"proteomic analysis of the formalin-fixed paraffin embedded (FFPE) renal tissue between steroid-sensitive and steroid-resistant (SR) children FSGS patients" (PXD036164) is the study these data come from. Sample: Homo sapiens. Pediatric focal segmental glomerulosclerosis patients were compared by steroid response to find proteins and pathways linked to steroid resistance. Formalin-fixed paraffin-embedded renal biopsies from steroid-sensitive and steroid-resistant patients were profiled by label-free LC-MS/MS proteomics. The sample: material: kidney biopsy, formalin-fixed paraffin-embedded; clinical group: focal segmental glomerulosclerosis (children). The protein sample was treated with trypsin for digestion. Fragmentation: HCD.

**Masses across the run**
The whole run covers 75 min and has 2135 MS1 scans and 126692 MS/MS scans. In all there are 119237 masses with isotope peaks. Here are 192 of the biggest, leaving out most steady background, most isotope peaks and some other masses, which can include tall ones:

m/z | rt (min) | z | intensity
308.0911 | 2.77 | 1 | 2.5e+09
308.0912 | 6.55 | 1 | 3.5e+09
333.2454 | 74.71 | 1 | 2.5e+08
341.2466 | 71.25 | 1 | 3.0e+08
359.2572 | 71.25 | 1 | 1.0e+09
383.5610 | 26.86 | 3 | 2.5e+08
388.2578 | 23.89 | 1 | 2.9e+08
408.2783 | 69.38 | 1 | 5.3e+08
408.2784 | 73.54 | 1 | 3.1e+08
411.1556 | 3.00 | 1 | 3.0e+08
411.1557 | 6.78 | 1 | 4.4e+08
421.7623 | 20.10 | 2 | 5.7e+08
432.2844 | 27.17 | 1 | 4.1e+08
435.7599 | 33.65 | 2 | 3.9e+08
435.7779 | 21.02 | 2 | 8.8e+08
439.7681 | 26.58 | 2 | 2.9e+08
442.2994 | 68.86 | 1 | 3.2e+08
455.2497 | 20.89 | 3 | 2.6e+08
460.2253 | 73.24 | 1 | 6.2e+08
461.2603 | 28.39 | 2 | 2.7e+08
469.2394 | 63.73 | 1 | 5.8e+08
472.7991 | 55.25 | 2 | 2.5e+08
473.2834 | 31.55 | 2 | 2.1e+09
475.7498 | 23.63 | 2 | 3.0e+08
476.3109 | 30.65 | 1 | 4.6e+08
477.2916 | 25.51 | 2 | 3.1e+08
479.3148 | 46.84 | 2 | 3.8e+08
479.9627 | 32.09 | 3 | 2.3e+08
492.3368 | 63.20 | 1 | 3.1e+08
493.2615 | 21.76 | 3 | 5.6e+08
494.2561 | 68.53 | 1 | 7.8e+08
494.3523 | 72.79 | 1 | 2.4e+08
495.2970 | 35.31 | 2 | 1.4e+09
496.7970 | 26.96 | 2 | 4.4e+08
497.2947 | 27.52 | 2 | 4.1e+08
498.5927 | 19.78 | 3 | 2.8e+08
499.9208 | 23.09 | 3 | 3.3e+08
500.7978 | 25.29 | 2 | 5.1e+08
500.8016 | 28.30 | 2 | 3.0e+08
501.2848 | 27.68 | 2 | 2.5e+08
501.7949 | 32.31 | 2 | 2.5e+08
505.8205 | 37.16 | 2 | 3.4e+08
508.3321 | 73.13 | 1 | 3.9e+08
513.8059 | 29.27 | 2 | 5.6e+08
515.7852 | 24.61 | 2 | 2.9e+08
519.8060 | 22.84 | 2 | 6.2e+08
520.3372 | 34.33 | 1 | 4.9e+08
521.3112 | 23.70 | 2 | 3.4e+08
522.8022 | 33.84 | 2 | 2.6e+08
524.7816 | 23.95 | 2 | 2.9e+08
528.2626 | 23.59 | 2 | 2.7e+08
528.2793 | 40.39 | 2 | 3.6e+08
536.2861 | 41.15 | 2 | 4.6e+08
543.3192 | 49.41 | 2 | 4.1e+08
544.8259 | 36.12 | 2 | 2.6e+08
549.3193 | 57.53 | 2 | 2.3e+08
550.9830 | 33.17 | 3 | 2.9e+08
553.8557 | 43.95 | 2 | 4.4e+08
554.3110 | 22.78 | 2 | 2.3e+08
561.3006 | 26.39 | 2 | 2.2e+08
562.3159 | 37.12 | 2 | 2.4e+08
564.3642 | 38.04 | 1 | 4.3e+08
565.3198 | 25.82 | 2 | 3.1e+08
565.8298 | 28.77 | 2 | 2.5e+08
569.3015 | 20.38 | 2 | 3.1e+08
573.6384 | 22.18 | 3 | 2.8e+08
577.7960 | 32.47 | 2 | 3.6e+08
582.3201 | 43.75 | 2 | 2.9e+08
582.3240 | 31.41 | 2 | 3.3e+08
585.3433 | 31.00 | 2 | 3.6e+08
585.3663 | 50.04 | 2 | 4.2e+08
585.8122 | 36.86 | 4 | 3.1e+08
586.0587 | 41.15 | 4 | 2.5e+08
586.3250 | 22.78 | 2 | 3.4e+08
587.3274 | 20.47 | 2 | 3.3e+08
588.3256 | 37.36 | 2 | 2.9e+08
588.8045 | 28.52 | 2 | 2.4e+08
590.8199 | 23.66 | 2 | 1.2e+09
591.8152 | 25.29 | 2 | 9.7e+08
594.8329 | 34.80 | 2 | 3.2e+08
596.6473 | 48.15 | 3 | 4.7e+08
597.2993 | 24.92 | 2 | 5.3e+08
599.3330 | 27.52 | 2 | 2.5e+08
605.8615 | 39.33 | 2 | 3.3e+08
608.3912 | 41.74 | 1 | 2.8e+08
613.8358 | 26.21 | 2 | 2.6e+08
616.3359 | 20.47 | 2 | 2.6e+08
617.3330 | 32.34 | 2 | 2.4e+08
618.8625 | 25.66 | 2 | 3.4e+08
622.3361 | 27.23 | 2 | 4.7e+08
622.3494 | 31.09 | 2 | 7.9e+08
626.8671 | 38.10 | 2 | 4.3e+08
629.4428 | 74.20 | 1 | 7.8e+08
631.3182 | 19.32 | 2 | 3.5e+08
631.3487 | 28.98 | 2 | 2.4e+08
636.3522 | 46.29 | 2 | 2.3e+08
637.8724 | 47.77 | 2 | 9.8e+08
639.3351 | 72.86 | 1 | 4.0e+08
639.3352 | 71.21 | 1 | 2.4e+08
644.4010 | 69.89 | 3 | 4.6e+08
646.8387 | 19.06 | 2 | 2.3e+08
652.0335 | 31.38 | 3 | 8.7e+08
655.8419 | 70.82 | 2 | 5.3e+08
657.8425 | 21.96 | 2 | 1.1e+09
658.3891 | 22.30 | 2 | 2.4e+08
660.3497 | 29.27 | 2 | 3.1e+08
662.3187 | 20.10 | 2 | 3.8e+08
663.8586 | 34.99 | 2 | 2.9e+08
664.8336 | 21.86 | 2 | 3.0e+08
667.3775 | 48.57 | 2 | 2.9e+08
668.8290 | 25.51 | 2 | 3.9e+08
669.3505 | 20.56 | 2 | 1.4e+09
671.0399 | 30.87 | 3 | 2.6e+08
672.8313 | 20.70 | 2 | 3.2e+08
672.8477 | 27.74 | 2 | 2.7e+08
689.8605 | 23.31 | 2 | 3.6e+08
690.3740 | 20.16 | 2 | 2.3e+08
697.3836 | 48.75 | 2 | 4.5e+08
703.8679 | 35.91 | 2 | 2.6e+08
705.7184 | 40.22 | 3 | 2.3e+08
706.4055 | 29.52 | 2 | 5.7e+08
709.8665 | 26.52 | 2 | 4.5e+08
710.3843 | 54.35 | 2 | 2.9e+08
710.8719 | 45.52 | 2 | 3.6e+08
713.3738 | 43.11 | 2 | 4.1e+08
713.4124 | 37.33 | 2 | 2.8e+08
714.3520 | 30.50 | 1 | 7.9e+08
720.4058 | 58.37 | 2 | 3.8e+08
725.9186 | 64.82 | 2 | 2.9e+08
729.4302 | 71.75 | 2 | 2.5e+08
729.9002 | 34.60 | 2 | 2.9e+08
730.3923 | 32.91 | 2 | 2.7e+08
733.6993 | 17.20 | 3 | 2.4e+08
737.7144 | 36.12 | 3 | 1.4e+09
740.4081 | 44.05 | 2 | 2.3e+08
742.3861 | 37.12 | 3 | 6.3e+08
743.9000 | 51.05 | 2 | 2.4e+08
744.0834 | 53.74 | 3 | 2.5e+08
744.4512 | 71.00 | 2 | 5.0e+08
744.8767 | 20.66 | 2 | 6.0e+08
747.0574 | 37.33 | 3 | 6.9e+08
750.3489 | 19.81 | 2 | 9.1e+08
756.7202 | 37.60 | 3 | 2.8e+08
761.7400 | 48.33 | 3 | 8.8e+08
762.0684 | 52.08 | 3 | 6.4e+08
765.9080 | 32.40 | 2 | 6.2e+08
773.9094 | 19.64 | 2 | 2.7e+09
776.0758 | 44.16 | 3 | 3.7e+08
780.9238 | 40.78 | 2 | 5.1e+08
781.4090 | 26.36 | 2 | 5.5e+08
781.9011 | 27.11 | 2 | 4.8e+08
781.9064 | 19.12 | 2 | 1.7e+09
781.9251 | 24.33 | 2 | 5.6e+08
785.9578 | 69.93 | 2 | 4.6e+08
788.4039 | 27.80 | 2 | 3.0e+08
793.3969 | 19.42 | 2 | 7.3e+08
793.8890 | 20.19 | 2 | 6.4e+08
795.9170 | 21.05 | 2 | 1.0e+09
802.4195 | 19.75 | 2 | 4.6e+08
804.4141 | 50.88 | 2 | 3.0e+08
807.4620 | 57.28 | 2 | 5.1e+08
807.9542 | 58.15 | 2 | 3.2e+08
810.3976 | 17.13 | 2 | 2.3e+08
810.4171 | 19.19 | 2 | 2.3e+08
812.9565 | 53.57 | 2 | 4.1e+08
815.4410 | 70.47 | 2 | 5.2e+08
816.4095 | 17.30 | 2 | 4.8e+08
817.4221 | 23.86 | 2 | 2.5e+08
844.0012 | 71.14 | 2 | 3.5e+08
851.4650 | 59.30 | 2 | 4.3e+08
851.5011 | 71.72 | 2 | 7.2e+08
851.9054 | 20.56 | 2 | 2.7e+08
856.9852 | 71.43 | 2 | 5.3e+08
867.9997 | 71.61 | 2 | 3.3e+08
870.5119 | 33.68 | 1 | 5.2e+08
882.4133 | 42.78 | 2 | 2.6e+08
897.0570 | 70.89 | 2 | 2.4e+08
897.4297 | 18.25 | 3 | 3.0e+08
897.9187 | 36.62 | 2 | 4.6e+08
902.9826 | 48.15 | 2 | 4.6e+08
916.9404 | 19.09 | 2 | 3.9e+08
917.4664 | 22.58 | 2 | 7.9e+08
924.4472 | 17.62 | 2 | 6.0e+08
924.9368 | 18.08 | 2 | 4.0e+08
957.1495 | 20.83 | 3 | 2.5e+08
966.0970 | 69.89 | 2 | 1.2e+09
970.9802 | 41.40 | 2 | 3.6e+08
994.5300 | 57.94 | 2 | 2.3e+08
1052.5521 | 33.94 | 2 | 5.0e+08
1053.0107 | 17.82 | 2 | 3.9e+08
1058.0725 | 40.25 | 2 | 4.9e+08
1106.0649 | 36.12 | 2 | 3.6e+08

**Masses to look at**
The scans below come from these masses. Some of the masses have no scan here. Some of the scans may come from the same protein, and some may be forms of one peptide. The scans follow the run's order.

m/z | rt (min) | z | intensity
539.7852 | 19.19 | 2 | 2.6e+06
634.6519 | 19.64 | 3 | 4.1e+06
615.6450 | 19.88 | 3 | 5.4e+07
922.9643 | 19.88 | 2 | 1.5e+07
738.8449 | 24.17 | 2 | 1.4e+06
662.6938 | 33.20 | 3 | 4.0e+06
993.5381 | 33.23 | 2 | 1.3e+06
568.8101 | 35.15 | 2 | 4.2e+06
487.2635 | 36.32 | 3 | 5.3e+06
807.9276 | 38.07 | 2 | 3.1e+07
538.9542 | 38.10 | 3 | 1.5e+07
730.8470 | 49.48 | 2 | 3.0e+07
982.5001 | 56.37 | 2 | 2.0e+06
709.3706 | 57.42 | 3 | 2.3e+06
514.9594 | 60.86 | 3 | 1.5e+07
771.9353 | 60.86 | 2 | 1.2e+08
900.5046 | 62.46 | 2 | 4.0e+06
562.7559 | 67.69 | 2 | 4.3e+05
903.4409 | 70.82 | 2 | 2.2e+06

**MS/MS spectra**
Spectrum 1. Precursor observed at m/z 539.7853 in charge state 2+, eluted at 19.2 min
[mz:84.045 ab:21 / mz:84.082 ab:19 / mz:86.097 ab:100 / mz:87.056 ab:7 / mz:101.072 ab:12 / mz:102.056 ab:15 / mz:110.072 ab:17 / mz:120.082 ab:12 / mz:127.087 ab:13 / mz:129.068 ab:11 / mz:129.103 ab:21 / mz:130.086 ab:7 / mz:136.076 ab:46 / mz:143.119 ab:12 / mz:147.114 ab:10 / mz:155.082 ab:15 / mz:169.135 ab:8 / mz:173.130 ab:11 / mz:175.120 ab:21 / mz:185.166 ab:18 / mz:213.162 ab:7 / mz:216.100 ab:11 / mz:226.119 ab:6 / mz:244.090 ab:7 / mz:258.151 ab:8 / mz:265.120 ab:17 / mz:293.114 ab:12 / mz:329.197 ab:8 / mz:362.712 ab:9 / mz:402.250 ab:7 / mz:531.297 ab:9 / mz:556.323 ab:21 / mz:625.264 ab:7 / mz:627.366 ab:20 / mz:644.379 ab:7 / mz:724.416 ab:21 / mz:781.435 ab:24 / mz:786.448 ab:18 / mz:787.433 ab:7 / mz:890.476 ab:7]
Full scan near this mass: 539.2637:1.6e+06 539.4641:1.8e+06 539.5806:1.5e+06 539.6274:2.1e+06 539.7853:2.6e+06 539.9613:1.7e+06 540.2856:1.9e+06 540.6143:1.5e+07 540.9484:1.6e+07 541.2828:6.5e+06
Explained peaks:
84.045: E-H2O immonium
86.097: L/I immonium
102.056: E immonium
136.076: Y immonium
175.120: y1
265.120: a2
293.114: b2
402.250: y4
531.297: y5
644.379: y6
786.448: y8
Candidate peptides:
* YEAALEGAVR (99%)

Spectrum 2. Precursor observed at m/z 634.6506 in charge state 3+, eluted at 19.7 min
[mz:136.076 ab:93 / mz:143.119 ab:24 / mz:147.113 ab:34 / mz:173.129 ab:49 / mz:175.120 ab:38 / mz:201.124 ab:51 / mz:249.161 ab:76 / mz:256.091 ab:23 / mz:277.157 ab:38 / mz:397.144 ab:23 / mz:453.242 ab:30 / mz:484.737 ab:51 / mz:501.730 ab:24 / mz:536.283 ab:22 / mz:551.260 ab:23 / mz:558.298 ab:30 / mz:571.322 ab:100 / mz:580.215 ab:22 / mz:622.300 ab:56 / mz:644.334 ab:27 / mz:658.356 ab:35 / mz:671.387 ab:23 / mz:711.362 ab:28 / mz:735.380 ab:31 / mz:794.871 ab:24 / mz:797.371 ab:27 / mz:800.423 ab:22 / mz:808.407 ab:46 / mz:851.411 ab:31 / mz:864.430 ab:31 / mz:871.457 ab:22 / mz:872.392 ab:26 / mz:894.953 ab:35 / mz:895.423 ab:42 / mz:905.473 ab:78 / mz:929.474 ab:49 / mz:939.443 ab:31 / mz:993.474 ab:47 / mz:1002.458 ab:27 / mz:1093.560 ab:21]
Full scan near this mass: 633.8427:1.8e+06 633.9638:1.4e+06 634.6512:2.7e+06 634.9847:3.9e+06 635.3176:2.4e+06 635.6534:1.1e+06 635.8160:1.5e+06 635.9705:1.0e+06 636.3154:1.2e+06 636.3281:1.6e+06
Explained peaks:
136.076: Y immonium
147.113: y1
173.129: a2
201.124: b2
277.157: y5^2
453.242: y9^2
711.362: y7
794.871: y15^2
851.411: y16^2
905.473: y9
1093.560: y11
Candidate peptides:
* LSLEGDH(+57.02)STPPSAYGSVK (35%)

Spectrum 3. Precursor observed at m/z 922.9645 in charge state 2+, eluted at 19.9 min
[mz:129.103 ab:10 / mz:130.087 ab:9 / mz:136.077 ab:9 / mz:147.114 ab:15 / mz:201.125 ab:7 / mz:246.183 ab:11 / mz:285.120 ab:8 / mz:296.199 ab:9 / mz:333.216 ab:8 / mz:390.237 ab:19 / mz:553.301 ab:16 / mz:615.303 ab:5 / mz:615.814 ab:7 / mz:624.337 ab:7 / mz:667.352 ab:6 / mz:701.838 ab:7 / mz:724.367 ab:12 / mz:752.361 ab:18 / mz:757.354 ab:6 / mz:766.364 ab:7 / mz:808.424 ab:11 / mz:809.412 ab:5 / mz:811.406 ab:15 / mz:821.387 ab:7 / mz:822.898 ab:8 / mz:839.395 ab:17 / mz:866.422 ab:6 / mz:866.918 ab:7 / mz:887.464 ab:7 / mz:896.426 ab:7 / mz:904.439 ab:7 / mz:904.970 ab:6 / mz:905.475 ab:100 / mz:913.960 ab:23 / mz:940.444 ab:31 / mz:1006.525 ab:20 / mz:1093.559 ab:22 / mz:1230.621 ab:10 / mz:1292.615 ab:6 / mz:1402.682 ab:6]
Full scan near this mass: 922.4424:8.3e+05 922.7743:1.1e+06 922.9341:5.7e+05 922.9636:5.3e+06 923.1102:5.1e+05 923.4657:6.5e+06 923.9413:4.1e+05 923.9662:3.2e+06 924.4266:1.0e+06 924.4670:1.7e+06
Explained peaks:
129.103: y1-H2O
130.087: y1-NH3
136.077: Y immonium
147.114: y1
201.125: b2
246.183: y2
296.199: b3-H2O
333.216: y3
390.237: y4
553.301: y5
615.303: b6
615.814: y12^2
624.337: y6
701.838: y14^2
724.367: a7
752.361: b7
757.354: y15-H2O^2
766.364: y15^2
808.424: y8
821.387: b8-H2O
822.898: y16^2
839.395: b8
866.422: y17^2
866.918: y17^2 iso1
887.464: y9-H2O
905.475: y9
913.960: precursor-H2O^2
940.444: b9
1006.525: y10
1093.559: y11
1230.621: y12
1292.615: b13
1402.682: y14
Candidate peptides:
* LSLEGDHSTPPSAYGSVK (99%)

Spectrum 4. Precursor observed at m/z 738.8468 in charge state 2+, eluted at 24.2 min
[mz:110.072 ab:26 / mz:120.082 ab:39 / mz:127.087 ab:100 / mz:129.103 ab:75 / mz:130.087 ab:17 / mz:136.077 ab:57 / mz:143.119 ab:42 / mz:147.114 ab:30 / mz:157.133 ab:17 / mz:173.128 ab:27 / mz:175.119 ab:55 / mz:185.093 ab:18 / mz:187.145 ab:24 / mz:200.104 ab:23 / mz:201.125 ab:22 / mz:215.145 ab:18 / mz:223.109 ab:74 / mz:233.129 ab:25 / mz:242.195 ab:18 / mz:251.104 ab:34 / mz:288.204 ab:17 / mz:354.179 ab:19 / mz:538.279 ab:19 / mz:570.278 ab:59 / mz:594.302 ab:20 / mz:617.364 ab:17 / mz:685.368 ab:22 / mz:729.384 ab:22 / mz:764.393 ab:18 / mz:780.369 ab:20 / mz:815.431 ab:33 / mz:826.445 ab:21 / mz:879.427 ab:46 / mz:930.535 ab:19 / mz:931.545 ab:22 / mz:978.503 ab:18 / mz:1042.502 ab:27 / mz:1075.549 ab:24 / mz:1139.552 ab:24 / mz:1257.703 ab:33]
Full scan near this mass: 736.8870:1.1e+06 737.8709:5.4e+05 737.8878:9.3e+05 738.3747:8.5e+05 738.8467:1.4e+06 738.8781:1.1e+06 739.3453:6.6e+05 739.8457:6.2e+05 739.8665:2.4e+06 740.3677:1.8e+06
Explained peaks:
136.077: Y immonium
175.119: y1
223.109: a2
251.104: b2
288.204: y2
538.279: y9-CH4SO^2
570.278: y9^2
617.364: y5
764.393: y6
815.431: y7-CH4SO
879.427: y7
1042.502: y8
1075.549: y9-CH4SO
1139.552: y9
Candidate peptides:
* SYSPYDM(+15.99)LESIR (99%)

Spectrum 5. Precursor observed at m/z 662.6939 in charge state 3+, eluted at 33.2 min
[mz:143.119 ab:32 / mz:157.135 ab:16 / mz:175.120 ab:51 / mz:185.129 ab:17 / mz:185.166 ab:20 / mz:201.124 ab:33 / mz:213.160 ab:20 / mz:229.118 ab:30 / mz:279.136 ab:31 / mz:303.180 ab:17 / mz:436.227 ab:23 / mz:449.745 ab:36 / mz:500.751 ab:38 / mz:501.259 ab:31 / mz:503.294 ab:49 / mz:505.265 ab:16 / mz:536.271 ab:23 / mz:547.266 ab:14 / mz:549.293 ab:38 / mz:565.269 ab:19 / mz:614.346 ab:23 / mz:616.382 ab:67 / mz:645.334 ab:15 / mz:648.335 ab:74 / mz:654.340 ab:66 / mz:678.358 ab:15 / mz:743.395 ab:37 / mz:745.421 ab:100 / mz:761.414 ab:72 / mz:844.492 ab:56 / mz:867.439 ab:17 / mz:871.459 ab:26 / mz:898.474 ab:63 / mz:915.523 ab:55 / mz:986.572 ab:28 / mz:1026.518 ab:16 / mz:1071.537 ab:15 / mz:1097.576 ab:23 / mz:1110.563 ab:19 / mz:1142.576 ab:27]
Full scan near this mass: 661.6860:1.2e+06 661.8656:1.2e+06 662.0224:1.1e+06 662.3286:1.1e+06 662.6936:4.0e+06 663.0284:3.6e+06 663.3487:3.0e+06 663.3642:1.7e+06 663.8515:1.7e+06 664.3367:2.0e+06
Explained peaks:
175.120: y1
201.124: int LS
229.118: int VE
436.227: b7^2
449.745: y8-NH3^2
500.751: b8^2
501.259: b4
503.294: y4
536.271: b9^2
549.293: y10-H2O^2
614.346: b5
616.382: y5
743.395: b6
745.421: y6
844.492: y7
871.459: b7
915.523: y8
986.572: y9
1071.537: b9
1097.576: y10-H2O
1142.576: b10
Candidate peptides:
* TQK(+14.02)EIEQEAAVELSQLR (60%)
* TQKE(+14.02)IEQEAAVELSQLR (25%)
The peaks do not settle the modification site.

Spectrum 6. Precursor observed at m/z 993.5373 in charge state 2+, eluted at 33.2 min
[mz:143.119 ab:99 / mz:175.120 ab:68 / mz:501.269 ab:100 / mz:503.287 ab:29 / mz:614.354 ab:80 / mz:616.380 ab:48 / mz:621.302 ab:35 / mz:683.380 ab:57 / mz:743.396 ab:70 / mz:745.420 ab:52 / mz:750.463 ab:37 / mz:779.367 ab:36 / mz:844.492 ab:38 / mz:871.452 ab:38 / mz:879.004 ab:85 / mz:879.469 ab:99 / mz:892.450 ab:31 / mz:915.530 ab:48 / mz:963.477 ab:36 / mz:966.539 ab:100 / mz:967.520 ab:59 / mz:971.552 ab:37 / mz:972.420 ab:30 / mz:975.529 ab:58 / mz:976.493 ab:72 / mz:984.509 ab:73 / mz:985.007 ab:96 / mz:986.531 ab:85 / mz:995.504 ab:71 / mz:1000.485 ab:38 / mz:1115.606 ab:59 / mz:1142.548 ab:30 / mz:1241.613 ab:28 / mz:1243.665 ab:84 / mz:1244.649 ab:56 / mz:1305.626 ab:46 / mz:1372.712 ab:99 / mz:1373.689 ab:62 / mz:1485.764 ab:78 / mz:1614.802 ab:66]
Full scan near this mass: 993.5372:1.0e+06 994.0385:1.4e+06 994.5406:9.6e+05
Explained peaks:
175.120: y1
501.269: b4
503.287: y4
614.354: b5
616.380: y5
743.396: b6
745.420: y6
844.492: y7
871.452: b7
915.530: y8
984.509: precursor-H2O^2
985.007: precursor-NH3^2
1000.485: b8
1115.606: y10
1142.548: b10
1241.613: b11
1243.665: y11
1372.712: y12
1485.764: y13
1614.802: y14
Candidate peptides:
* TQK(+14.02)EIEQEAAVELSQLR (60%)
* TQKE(+14.02)IEQEAAVELSQLR (25%)
The peaks do not settle the modification site.

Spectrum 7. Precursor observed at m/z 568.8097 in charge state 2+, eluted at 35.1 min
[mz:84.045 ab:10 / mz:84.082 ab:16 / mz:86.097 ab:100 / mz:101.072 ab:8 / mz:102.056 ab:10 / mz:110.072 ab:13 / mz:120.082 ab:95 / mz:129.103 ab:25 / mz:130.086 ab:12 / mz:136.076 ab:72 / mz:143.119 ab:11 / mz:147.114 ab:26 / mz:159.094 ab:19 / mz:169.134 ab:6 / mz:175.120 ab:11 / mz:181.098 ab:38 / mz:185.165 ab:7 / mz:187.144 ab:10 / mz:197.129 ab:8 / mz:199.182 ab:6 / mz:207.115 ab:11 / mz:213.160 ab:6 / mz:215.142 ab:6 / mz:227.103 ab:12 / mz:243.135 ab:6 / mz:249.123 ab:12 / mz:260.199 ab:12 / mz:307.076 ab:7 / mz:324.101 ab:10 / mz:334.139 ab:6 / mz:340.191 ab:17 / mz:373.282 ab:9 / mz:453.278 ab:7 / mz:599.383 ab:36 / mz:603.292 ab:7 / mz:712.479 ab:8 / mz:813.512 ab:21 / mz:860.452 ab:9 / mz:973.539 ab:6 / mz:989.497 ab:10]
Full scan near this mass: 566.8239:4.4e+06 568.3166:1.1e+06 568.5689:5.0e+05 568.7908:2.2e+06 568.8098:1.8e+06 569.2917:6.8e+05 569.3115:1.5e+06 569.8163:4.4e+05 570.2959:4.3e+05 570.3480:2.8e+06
Explained peaks:
84.045: E-H2O immonium
84.082: K-NH3 immonium
86.097: L/I immonium
102.056: E immonium
129.103: y1-H2O
130.086: y1-NH3
136.076: Y immonium
147.114: y1
187.144: int TL-CO
197.129: int TL-H2O
215.142: int TL
227.103: int PE
243.135: int EI
260.199: y2
324.101: b2
340.191: int LPE
373.282: y3
599.383: y5
813.512: y7
973.539: y8
Candidate peptides:
* YC(+57.02)TLPEILK (99%)

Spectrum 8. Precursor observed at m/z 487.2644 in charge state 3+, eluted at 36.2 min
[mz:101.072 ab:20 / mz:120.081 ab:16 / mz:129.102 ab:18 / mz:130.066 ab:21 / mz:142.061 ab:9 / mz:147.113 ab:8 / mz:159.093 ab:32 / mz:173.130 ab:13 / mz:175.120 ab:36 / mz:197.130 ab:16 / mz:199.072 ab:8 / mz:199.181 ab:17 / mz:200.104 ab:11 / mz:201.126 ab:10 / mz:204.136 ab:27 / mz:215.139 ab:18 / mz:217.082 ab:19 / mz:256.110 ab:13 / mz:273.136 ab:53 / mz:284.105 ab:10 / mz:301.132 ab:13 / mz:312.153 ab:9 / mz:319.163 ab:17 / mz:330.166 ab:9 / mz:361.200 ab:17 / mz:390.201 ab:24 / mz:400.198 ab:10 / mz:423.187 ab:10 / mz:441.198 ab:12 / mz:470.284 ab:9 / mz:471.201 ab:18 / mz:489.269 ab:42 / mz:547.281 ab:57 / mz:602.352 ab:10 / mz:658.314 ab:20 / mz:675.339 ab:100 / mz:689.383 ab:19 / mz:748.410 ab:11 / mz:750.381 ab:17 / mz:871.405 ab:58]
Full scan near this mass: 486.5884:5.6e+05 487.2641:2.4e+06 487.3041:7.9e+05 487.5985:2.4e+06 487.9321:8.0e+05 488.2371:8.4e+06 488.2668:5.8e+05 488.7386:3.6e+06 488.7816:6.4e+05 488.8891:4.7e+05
Explained peaks: -
Candidate peptides: none found

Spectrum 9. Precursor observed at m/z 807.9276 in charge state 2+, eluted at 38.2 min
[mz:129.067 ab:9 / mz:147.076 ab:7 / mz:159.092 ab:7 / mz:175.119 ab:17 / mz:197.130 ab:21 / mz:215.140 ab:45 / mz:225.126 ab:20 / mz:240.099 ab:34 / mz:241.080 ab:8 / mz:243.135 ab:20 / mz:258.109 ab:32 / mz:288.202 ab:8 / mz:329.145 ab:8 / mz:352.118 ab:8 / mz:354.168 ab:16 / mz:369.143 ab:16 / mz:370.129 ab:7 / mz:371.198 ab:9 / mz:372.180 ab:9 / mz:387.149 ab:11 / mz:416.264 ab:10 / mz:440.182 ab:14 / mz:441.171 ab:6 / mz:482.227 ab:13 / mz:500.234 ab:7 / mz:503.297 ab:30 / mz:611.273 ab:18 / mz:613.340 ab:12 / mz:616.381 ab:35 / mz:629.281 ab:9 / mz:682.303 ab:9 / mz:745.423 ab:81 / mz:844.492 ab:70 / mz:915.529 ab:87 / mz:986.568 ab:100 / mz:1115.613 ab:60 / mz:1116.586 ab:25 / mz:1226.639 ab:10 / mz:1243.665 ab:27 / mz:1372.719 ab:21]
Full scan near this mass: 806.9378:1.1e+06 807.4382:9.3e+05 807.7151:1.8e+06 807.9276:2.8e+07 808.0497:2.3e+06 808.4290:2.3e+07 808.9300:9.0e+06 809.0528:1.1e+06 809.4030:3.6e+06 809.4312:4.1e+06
Explained peaks:
175.119: y1
215.140: a2
225.126: b2-H2O
240.099: int EQ-H2O
243.135: b2
258.109: int EQ
288.202: y2
329.145: int QEA
354.168: b3-H2O
372.180: b3
416.264: y3
482.227: b4-H2O
500.234: b4
503.297: y4
611.273: b5-H2O
613.340: y11-H2O^2
616.381: y5
629.281: b5
682.303: b6-H2O
745.423: y6
844.492: y7
915.529: y8
986.568: y9
1115.613: y10
1226.639: y11-NH3
1243.665: y11
1372.719: y12
Candidate peptides:
* EIEQEAAVELSQLR (99%)

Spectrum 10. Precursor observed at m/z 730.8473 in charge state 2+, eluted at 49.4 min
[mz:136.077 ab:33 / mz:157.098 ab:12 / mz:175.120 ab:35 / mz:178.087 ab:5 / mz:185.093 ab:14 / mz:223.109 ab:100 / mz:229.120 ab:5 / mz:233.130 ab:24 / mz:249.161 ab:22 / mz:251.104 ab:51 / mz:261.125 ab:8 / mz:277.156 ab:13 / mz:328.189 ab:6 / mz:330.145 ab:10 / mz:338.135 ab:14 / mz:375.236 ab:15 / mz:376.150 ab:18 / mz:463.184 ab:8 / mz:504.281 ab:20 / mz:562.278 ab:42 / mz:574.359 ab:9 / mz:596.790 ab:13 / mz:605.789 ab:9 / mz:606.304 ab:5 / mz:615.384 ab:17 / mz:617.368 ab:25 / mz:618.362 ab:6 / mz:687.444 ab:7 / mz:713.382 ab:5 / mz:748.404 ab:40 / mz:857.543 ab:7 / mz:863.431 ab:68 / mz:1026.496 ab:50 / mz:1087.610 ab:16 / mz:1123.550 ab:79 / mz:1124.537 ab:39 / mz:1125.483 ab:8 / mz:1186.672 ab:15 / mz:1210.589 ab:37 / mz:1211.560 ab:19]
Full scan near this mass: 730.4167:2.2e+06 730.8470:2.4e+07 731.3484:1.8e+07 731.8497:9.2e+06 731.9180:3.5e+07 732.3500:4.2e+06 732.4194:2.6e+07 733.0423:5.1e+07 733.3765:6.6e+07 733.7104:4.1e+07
Compared with scan 4, this peptide measures about 16.00 Da lighter. The peaks in common include that scan's b2, y1 and y5. Moved by the same mass, divided by the ion's charge: scan 4's y6 to 748.404, y7 to 863.431, y8 to 1026.496, y9 to 1123.550, y9^2 to 562.278.
Explained peaks:
136.077: Y immonium
157.098: int SP-CO
175.120: y1
185.093: int SP
223.109: a2
233.130: int PY-CO
251.104: b2
261.125: int PY
338.135: b3
375.236: y3
376.150: int PYD
463.184: int SPYD
504.281: y4
562.278: y9^2
596.790: y10-H2O^2
605.789: y10^2
617.368: y5
748.404: y6
863.431: y7
1026.496: y8
1123.550: y9
1210.589: y10
Candidate peptides:
* SYSPYDMLESIR (99%)

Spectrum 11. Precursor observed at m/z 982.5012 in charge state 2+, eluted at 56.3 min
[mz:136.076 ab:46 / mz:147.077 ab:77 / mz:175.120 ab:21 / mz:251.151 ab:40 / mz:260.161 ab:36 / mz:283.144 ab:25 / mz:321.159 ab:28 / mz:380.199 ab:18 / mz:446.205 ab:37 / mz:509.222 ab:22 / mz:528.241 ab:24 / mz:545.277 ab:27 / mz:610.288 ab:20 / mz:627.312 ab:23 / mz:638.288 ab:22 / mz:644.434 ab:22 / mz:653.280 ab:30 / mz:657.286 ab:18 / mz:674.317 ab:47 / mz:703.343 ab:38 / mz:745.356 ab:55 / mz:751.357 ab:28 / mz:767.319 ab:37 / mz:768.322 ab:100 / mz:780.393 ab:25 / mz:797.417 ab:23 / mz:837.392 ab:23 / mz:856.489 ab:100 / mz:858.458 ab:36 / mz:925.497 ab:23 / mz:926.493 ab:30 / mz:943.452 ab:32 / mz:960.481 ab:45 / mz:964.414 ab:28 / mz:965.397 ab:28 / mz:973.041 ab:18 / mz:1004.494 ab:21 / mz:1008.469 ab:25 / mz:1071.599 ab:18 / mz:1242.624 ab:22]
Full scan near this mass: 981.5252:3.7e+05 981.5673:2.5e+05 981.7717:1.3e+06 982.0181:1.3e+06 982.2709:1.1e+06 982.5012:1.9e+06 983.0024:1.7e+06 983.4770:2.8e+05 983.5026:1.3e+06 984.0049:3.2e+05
Explained peaks:
136.076: Y immonium
147.077: y1
260.161: y2
446.205: int YPAN
528.241: b5
545.277: int PANYV
610.288: b6-NH3
627.312: b6
674.317: int PANYVE
780.393: b8-NH3
797.417: b8
943.452: b9-NH3
960.481: b9
1004.494: y9
1242.624: b12
Candidate peptides:
* LDNGQVGLYPANYVEAIQ (90%)

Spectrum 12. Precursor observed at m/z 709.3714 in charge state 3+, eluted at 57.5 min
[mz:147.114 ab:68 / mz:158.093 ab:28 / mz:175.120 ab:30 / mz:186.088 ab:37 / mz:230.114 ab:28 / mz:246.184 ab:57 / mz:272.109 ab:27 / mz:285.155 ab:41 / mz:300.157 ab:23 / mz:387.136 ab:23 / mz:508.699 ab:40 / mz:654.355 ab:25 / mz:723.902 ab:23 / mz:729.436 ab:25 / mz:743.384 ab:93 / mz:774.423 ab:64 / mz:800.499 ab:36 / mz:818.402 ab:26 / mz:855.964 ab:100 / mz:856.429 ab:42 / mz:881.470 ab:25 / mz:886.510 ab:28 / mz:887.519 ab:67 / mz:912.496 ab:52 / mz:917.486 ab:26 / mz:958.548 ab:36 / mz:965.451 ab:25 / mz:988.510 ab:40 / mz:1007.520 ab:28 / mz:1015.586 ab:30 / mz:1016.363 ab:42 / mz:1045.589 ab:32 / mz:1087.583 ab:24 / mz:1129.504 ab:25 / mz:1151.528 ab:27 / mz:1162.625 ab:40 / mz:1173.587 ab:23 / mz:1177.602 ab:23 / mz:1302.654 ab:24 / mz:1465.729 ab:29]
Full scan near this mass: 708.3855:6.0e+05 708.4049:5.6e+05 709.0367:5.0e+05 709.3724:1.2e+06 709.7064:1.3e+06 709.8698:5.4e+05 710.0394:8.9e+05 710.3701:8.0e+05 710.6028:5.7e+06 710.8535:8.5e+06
Explained peaks:
147.114: y1
158.093: a2
186.088: b2
230.114: int ASA
285.155: b3
729.436: y7
743.384: b7-NH3
800.499: y8
887.519: y9
958.548: y10
1045.589: y11
1465.729: y15
Candidate peptides:
* NAVTQFVSSM(+15.99)SASADVLALAK (90%)

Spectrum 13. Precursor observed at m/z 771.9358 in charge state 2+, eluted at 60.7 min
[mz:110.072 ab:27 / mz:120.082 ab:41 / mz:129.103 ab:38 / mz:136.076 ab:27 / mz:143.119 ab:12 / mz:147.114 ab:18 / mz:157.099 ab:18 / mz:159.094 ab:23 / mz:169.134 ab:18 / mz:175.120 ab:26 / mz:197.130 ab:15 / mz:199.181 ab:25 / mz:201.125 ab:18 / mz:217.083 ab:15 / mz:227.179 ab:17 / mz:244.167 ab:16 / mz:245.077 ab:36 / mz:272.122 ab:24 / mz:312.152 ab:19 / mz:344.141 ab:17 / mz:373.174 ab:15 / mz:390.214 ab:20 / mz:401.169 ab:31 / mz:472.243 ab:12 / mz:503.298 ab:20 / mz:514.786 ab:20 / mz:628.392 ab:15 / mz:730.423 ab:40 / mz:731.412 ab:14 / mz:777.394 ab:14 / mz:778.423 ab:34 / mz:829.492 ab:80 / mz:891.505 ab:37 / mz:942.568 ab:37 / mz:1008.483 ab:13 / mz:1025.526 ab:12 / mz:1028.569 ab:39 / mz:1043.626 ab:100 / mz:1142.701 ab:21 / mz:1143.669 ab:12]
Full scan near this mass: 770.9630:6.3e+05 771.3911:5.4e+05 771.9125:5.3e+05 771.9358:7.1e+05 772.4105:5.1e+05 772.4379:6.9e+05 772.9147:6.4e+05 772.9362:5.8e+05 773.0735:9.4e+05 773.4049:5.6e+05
Explained peaks:
129.103: a2
157.099: b2
175.120: y1
199.181: int IL-CO
201.125: int VT
217.083: int DE-CO
227.179: int IL
245.077: int DE
272.122: b3
373.174: a4
390.214: y3
401.169: b4
503.298: y4
730.423: y6
829.492: y7
942.568: y8
1043.626: y9
1142.701: y10
Candidate peptides:
* GVDEVTIVNILTNR (99%)

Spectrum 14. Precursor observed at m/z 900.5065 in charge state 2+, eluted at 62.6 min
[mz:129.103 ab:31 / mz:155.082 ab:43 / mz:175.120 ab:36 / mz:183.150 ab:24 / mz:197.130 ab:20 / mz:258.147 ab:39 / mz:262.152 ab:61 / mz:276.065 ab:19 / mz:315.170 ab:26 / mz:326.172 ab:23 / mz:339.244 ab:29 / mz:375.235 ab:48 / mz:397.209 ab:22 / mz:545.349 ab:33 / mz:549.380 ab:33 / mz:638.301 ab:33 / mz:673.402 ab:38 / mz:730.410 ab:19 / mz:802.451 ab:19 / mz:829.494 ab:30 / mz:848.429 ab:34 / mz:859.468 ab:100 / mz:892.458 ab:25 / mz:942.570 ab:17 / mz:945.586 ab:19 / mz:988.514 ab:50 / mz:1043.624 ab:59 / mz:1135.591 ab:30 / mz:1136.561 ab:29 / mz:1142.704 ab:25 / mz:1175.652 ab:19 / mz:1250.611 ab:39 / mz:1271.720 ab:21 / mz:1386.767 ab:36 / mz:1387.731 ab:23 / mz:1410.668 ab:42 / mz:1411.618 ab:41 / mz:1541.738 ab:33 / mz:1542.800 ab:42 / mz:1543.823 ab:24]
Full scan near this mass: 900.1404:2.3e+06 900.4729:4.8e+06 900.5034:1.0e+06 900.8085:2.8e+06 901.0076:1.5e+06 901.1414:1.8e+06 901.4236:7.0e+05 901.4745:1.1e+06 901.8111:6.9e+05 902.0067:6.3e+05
Relative to scan 13, this peptide measures about 257.14 Da heavier. The peaks in common include scan 13's y1, y6, y7, y8, y9 and y10.
Explained peaks:
175.120: y1
258.147: b2
315.170: b3
397.209: b4-NH3
730.410: y6
829.494: y7
942.570: y8
1043.624: y9
1142.704: y10
1271.720: y11
1386.767: y12
Candidate peptides:
* (+27.99)-TKGVDEVTIVNILTNR (55%)
* TK(+27.99)GVDEVTIVNILTNR (35%)
The peaks do not settle the modification site.

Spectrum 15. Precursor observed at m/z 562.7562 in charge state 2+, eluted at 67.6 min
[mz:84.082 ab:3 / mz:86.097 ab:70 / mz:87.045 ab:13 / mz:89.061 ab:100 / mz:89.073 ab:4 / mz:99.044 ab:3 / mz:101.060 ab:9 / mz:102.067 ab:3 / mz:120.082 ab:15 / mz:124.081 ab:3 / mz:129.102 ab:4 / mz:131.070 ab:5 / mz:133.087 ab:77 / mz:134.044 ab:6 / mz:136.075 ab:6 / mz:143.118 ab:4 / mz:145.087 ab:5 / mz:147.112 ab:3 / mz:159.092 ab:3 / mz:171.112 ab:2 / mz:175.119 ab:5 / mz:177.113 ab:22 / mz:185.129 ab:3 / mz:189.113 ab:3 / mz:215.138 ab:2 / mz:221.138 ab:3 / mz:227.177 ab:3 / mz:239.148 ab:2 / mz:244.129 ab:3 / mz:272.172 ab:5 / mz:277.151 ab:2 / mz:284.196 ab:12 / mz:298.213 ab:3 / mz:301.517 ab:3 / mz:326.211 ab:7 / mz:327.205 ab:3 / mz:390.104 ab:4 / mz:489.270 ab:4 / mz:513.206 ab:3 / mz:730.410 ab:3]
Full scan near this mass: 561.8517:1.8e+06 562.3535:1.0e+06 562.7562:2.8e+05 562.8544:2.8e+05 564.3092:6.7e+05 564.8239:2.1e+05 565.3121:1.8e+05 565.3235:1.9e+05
Explained peaks: -
Candidate peptides: none found

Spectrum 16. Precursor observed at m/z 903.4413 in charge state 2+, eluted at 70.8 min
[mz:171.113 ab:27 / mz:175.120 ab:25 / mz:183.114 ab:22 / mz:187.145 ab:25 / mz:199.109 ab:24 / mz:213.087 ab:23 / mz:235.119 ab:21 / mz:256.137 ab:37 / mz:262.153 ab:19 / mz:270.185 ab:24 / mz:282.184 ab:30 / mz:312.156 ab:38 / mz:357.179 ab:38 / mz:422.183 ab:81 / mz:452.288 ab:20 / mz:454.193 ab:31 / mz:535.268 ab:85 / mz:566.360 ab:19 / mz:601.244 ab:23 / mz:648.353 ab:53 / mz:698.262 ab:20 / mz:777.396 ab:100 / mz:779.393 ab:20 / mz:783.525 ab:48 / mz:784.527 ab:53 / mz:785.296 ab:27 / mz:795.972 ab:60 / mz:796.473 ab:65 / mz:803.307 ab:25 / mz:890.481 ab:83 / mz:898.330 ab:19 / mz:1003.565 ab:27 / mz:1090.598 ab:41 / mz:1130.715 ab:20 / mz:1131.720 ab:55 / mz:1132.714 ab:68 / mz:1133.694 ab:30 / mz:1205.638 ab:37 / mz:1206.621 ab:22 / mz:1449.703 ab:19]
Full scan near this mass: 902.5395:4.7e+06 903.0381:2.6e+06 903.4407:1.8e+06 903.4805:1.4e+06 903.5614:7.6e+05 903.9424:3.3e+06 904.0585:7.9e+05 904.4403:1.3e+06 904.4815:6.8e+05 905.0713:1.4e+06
Explained peaks:
171.113: a2
175.120: y1
199.109: b2
262.153: y2
357.179: b4
422.183: y3
454.193: b5-H2O
535.268: y4
601.244: b6
648.353: y5
698.262: b7-H2O
777.396: y6
785.296: b8-H2O
803.307: b8
890.481: y7
1003.565: y8
1090.598: y9
1449.703: y12
Candidate peptides:
* (+27.99)-GLGTDEDSLIEIIC(+57.02)SR (90%)

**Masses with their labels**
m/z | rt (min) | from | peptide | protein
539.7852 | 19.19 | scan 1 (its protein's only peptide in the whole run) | YEAALEGAVR | SMTNL2 (rests on one peptide)
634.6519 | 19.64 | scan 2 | LSLEGDH(+57.02)STPPSAYGSVK (only a guess) | ANXA2 (or a close relative), if the peptide is right
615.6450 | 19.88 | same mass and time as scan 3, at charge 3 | LSLEGDHSTPPSAYGSVK | ANXA2 (or a close relative)
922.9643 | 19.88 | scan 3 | LSLEGDHSTPPSAYGSVK | ANXA2 (or a close relative)
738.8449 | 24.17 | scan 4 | SYSPYDM(+15.99)LESIR | ANXA2 (or a close relative)
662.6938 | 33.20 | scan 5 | TQK(+14.02)EIEQEAAVELSQLR (site uncertain) | UQCRFS1
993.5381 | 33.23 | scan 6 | TQK(+14.02)EIEQEAAVELSQLR (site uncertain) | UQCRFS1
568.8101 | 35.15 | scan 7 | YC(+57.02)TLPEILK | PHYH
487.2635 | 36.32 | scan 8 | no label | -
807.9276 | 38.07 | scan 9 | EIEQEAAVELSQLR | UQCRFS1
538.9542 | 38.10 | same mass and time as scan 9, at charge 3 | EIEQEAAVELSQLR | UQCRFS1
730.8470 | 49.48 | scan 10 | SYSPYDMLESIR | ANXA2 (or a close relative)
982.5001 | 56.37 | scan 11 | LDNGQVGLYPANYVEAIQ | PACSIN2
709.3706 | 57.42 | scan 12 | NAVTQFVSSM(+15.99)SASADVLALAK | UQCRFS1 (or a close relative)
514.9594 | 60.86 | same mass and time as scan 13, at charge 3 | GVDEVTIVNILTNR | ANXA2
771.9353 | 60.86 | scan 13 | GVDEVTIVNILTNR | ANXA2
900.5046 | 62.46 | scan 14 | (+27.99)-TKGVDEVTIVNILTNR (site uncertain) | ANXA2
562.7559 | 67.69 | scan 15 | no label | -
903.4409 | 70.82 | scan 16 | (+27.99)-GLGTDEDSLIEIIC(+57.02)SR | ANXA2 (or a close relative)

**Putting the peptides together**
- Scans 3, 4, 10, 13, 14 and 16: 5 peptides of Annexin A2 (ANXA2, P07355). These scans cover residues 11-28, 48-63, 120-135 and 234-245 of its 339 residues. 3 of the peptides could also come from a close relative. Scan 2 may belong here too.
- Scans 5, 6, 9 and 12: 3 peptides of Cytochrome b-c1 complex subunit Rieske, mitochondrial (UQCRFS1, P47985). These scans cover residues 131-151 and 180-196 of its 274 residues. 1 of the peptides could also come from a close relative.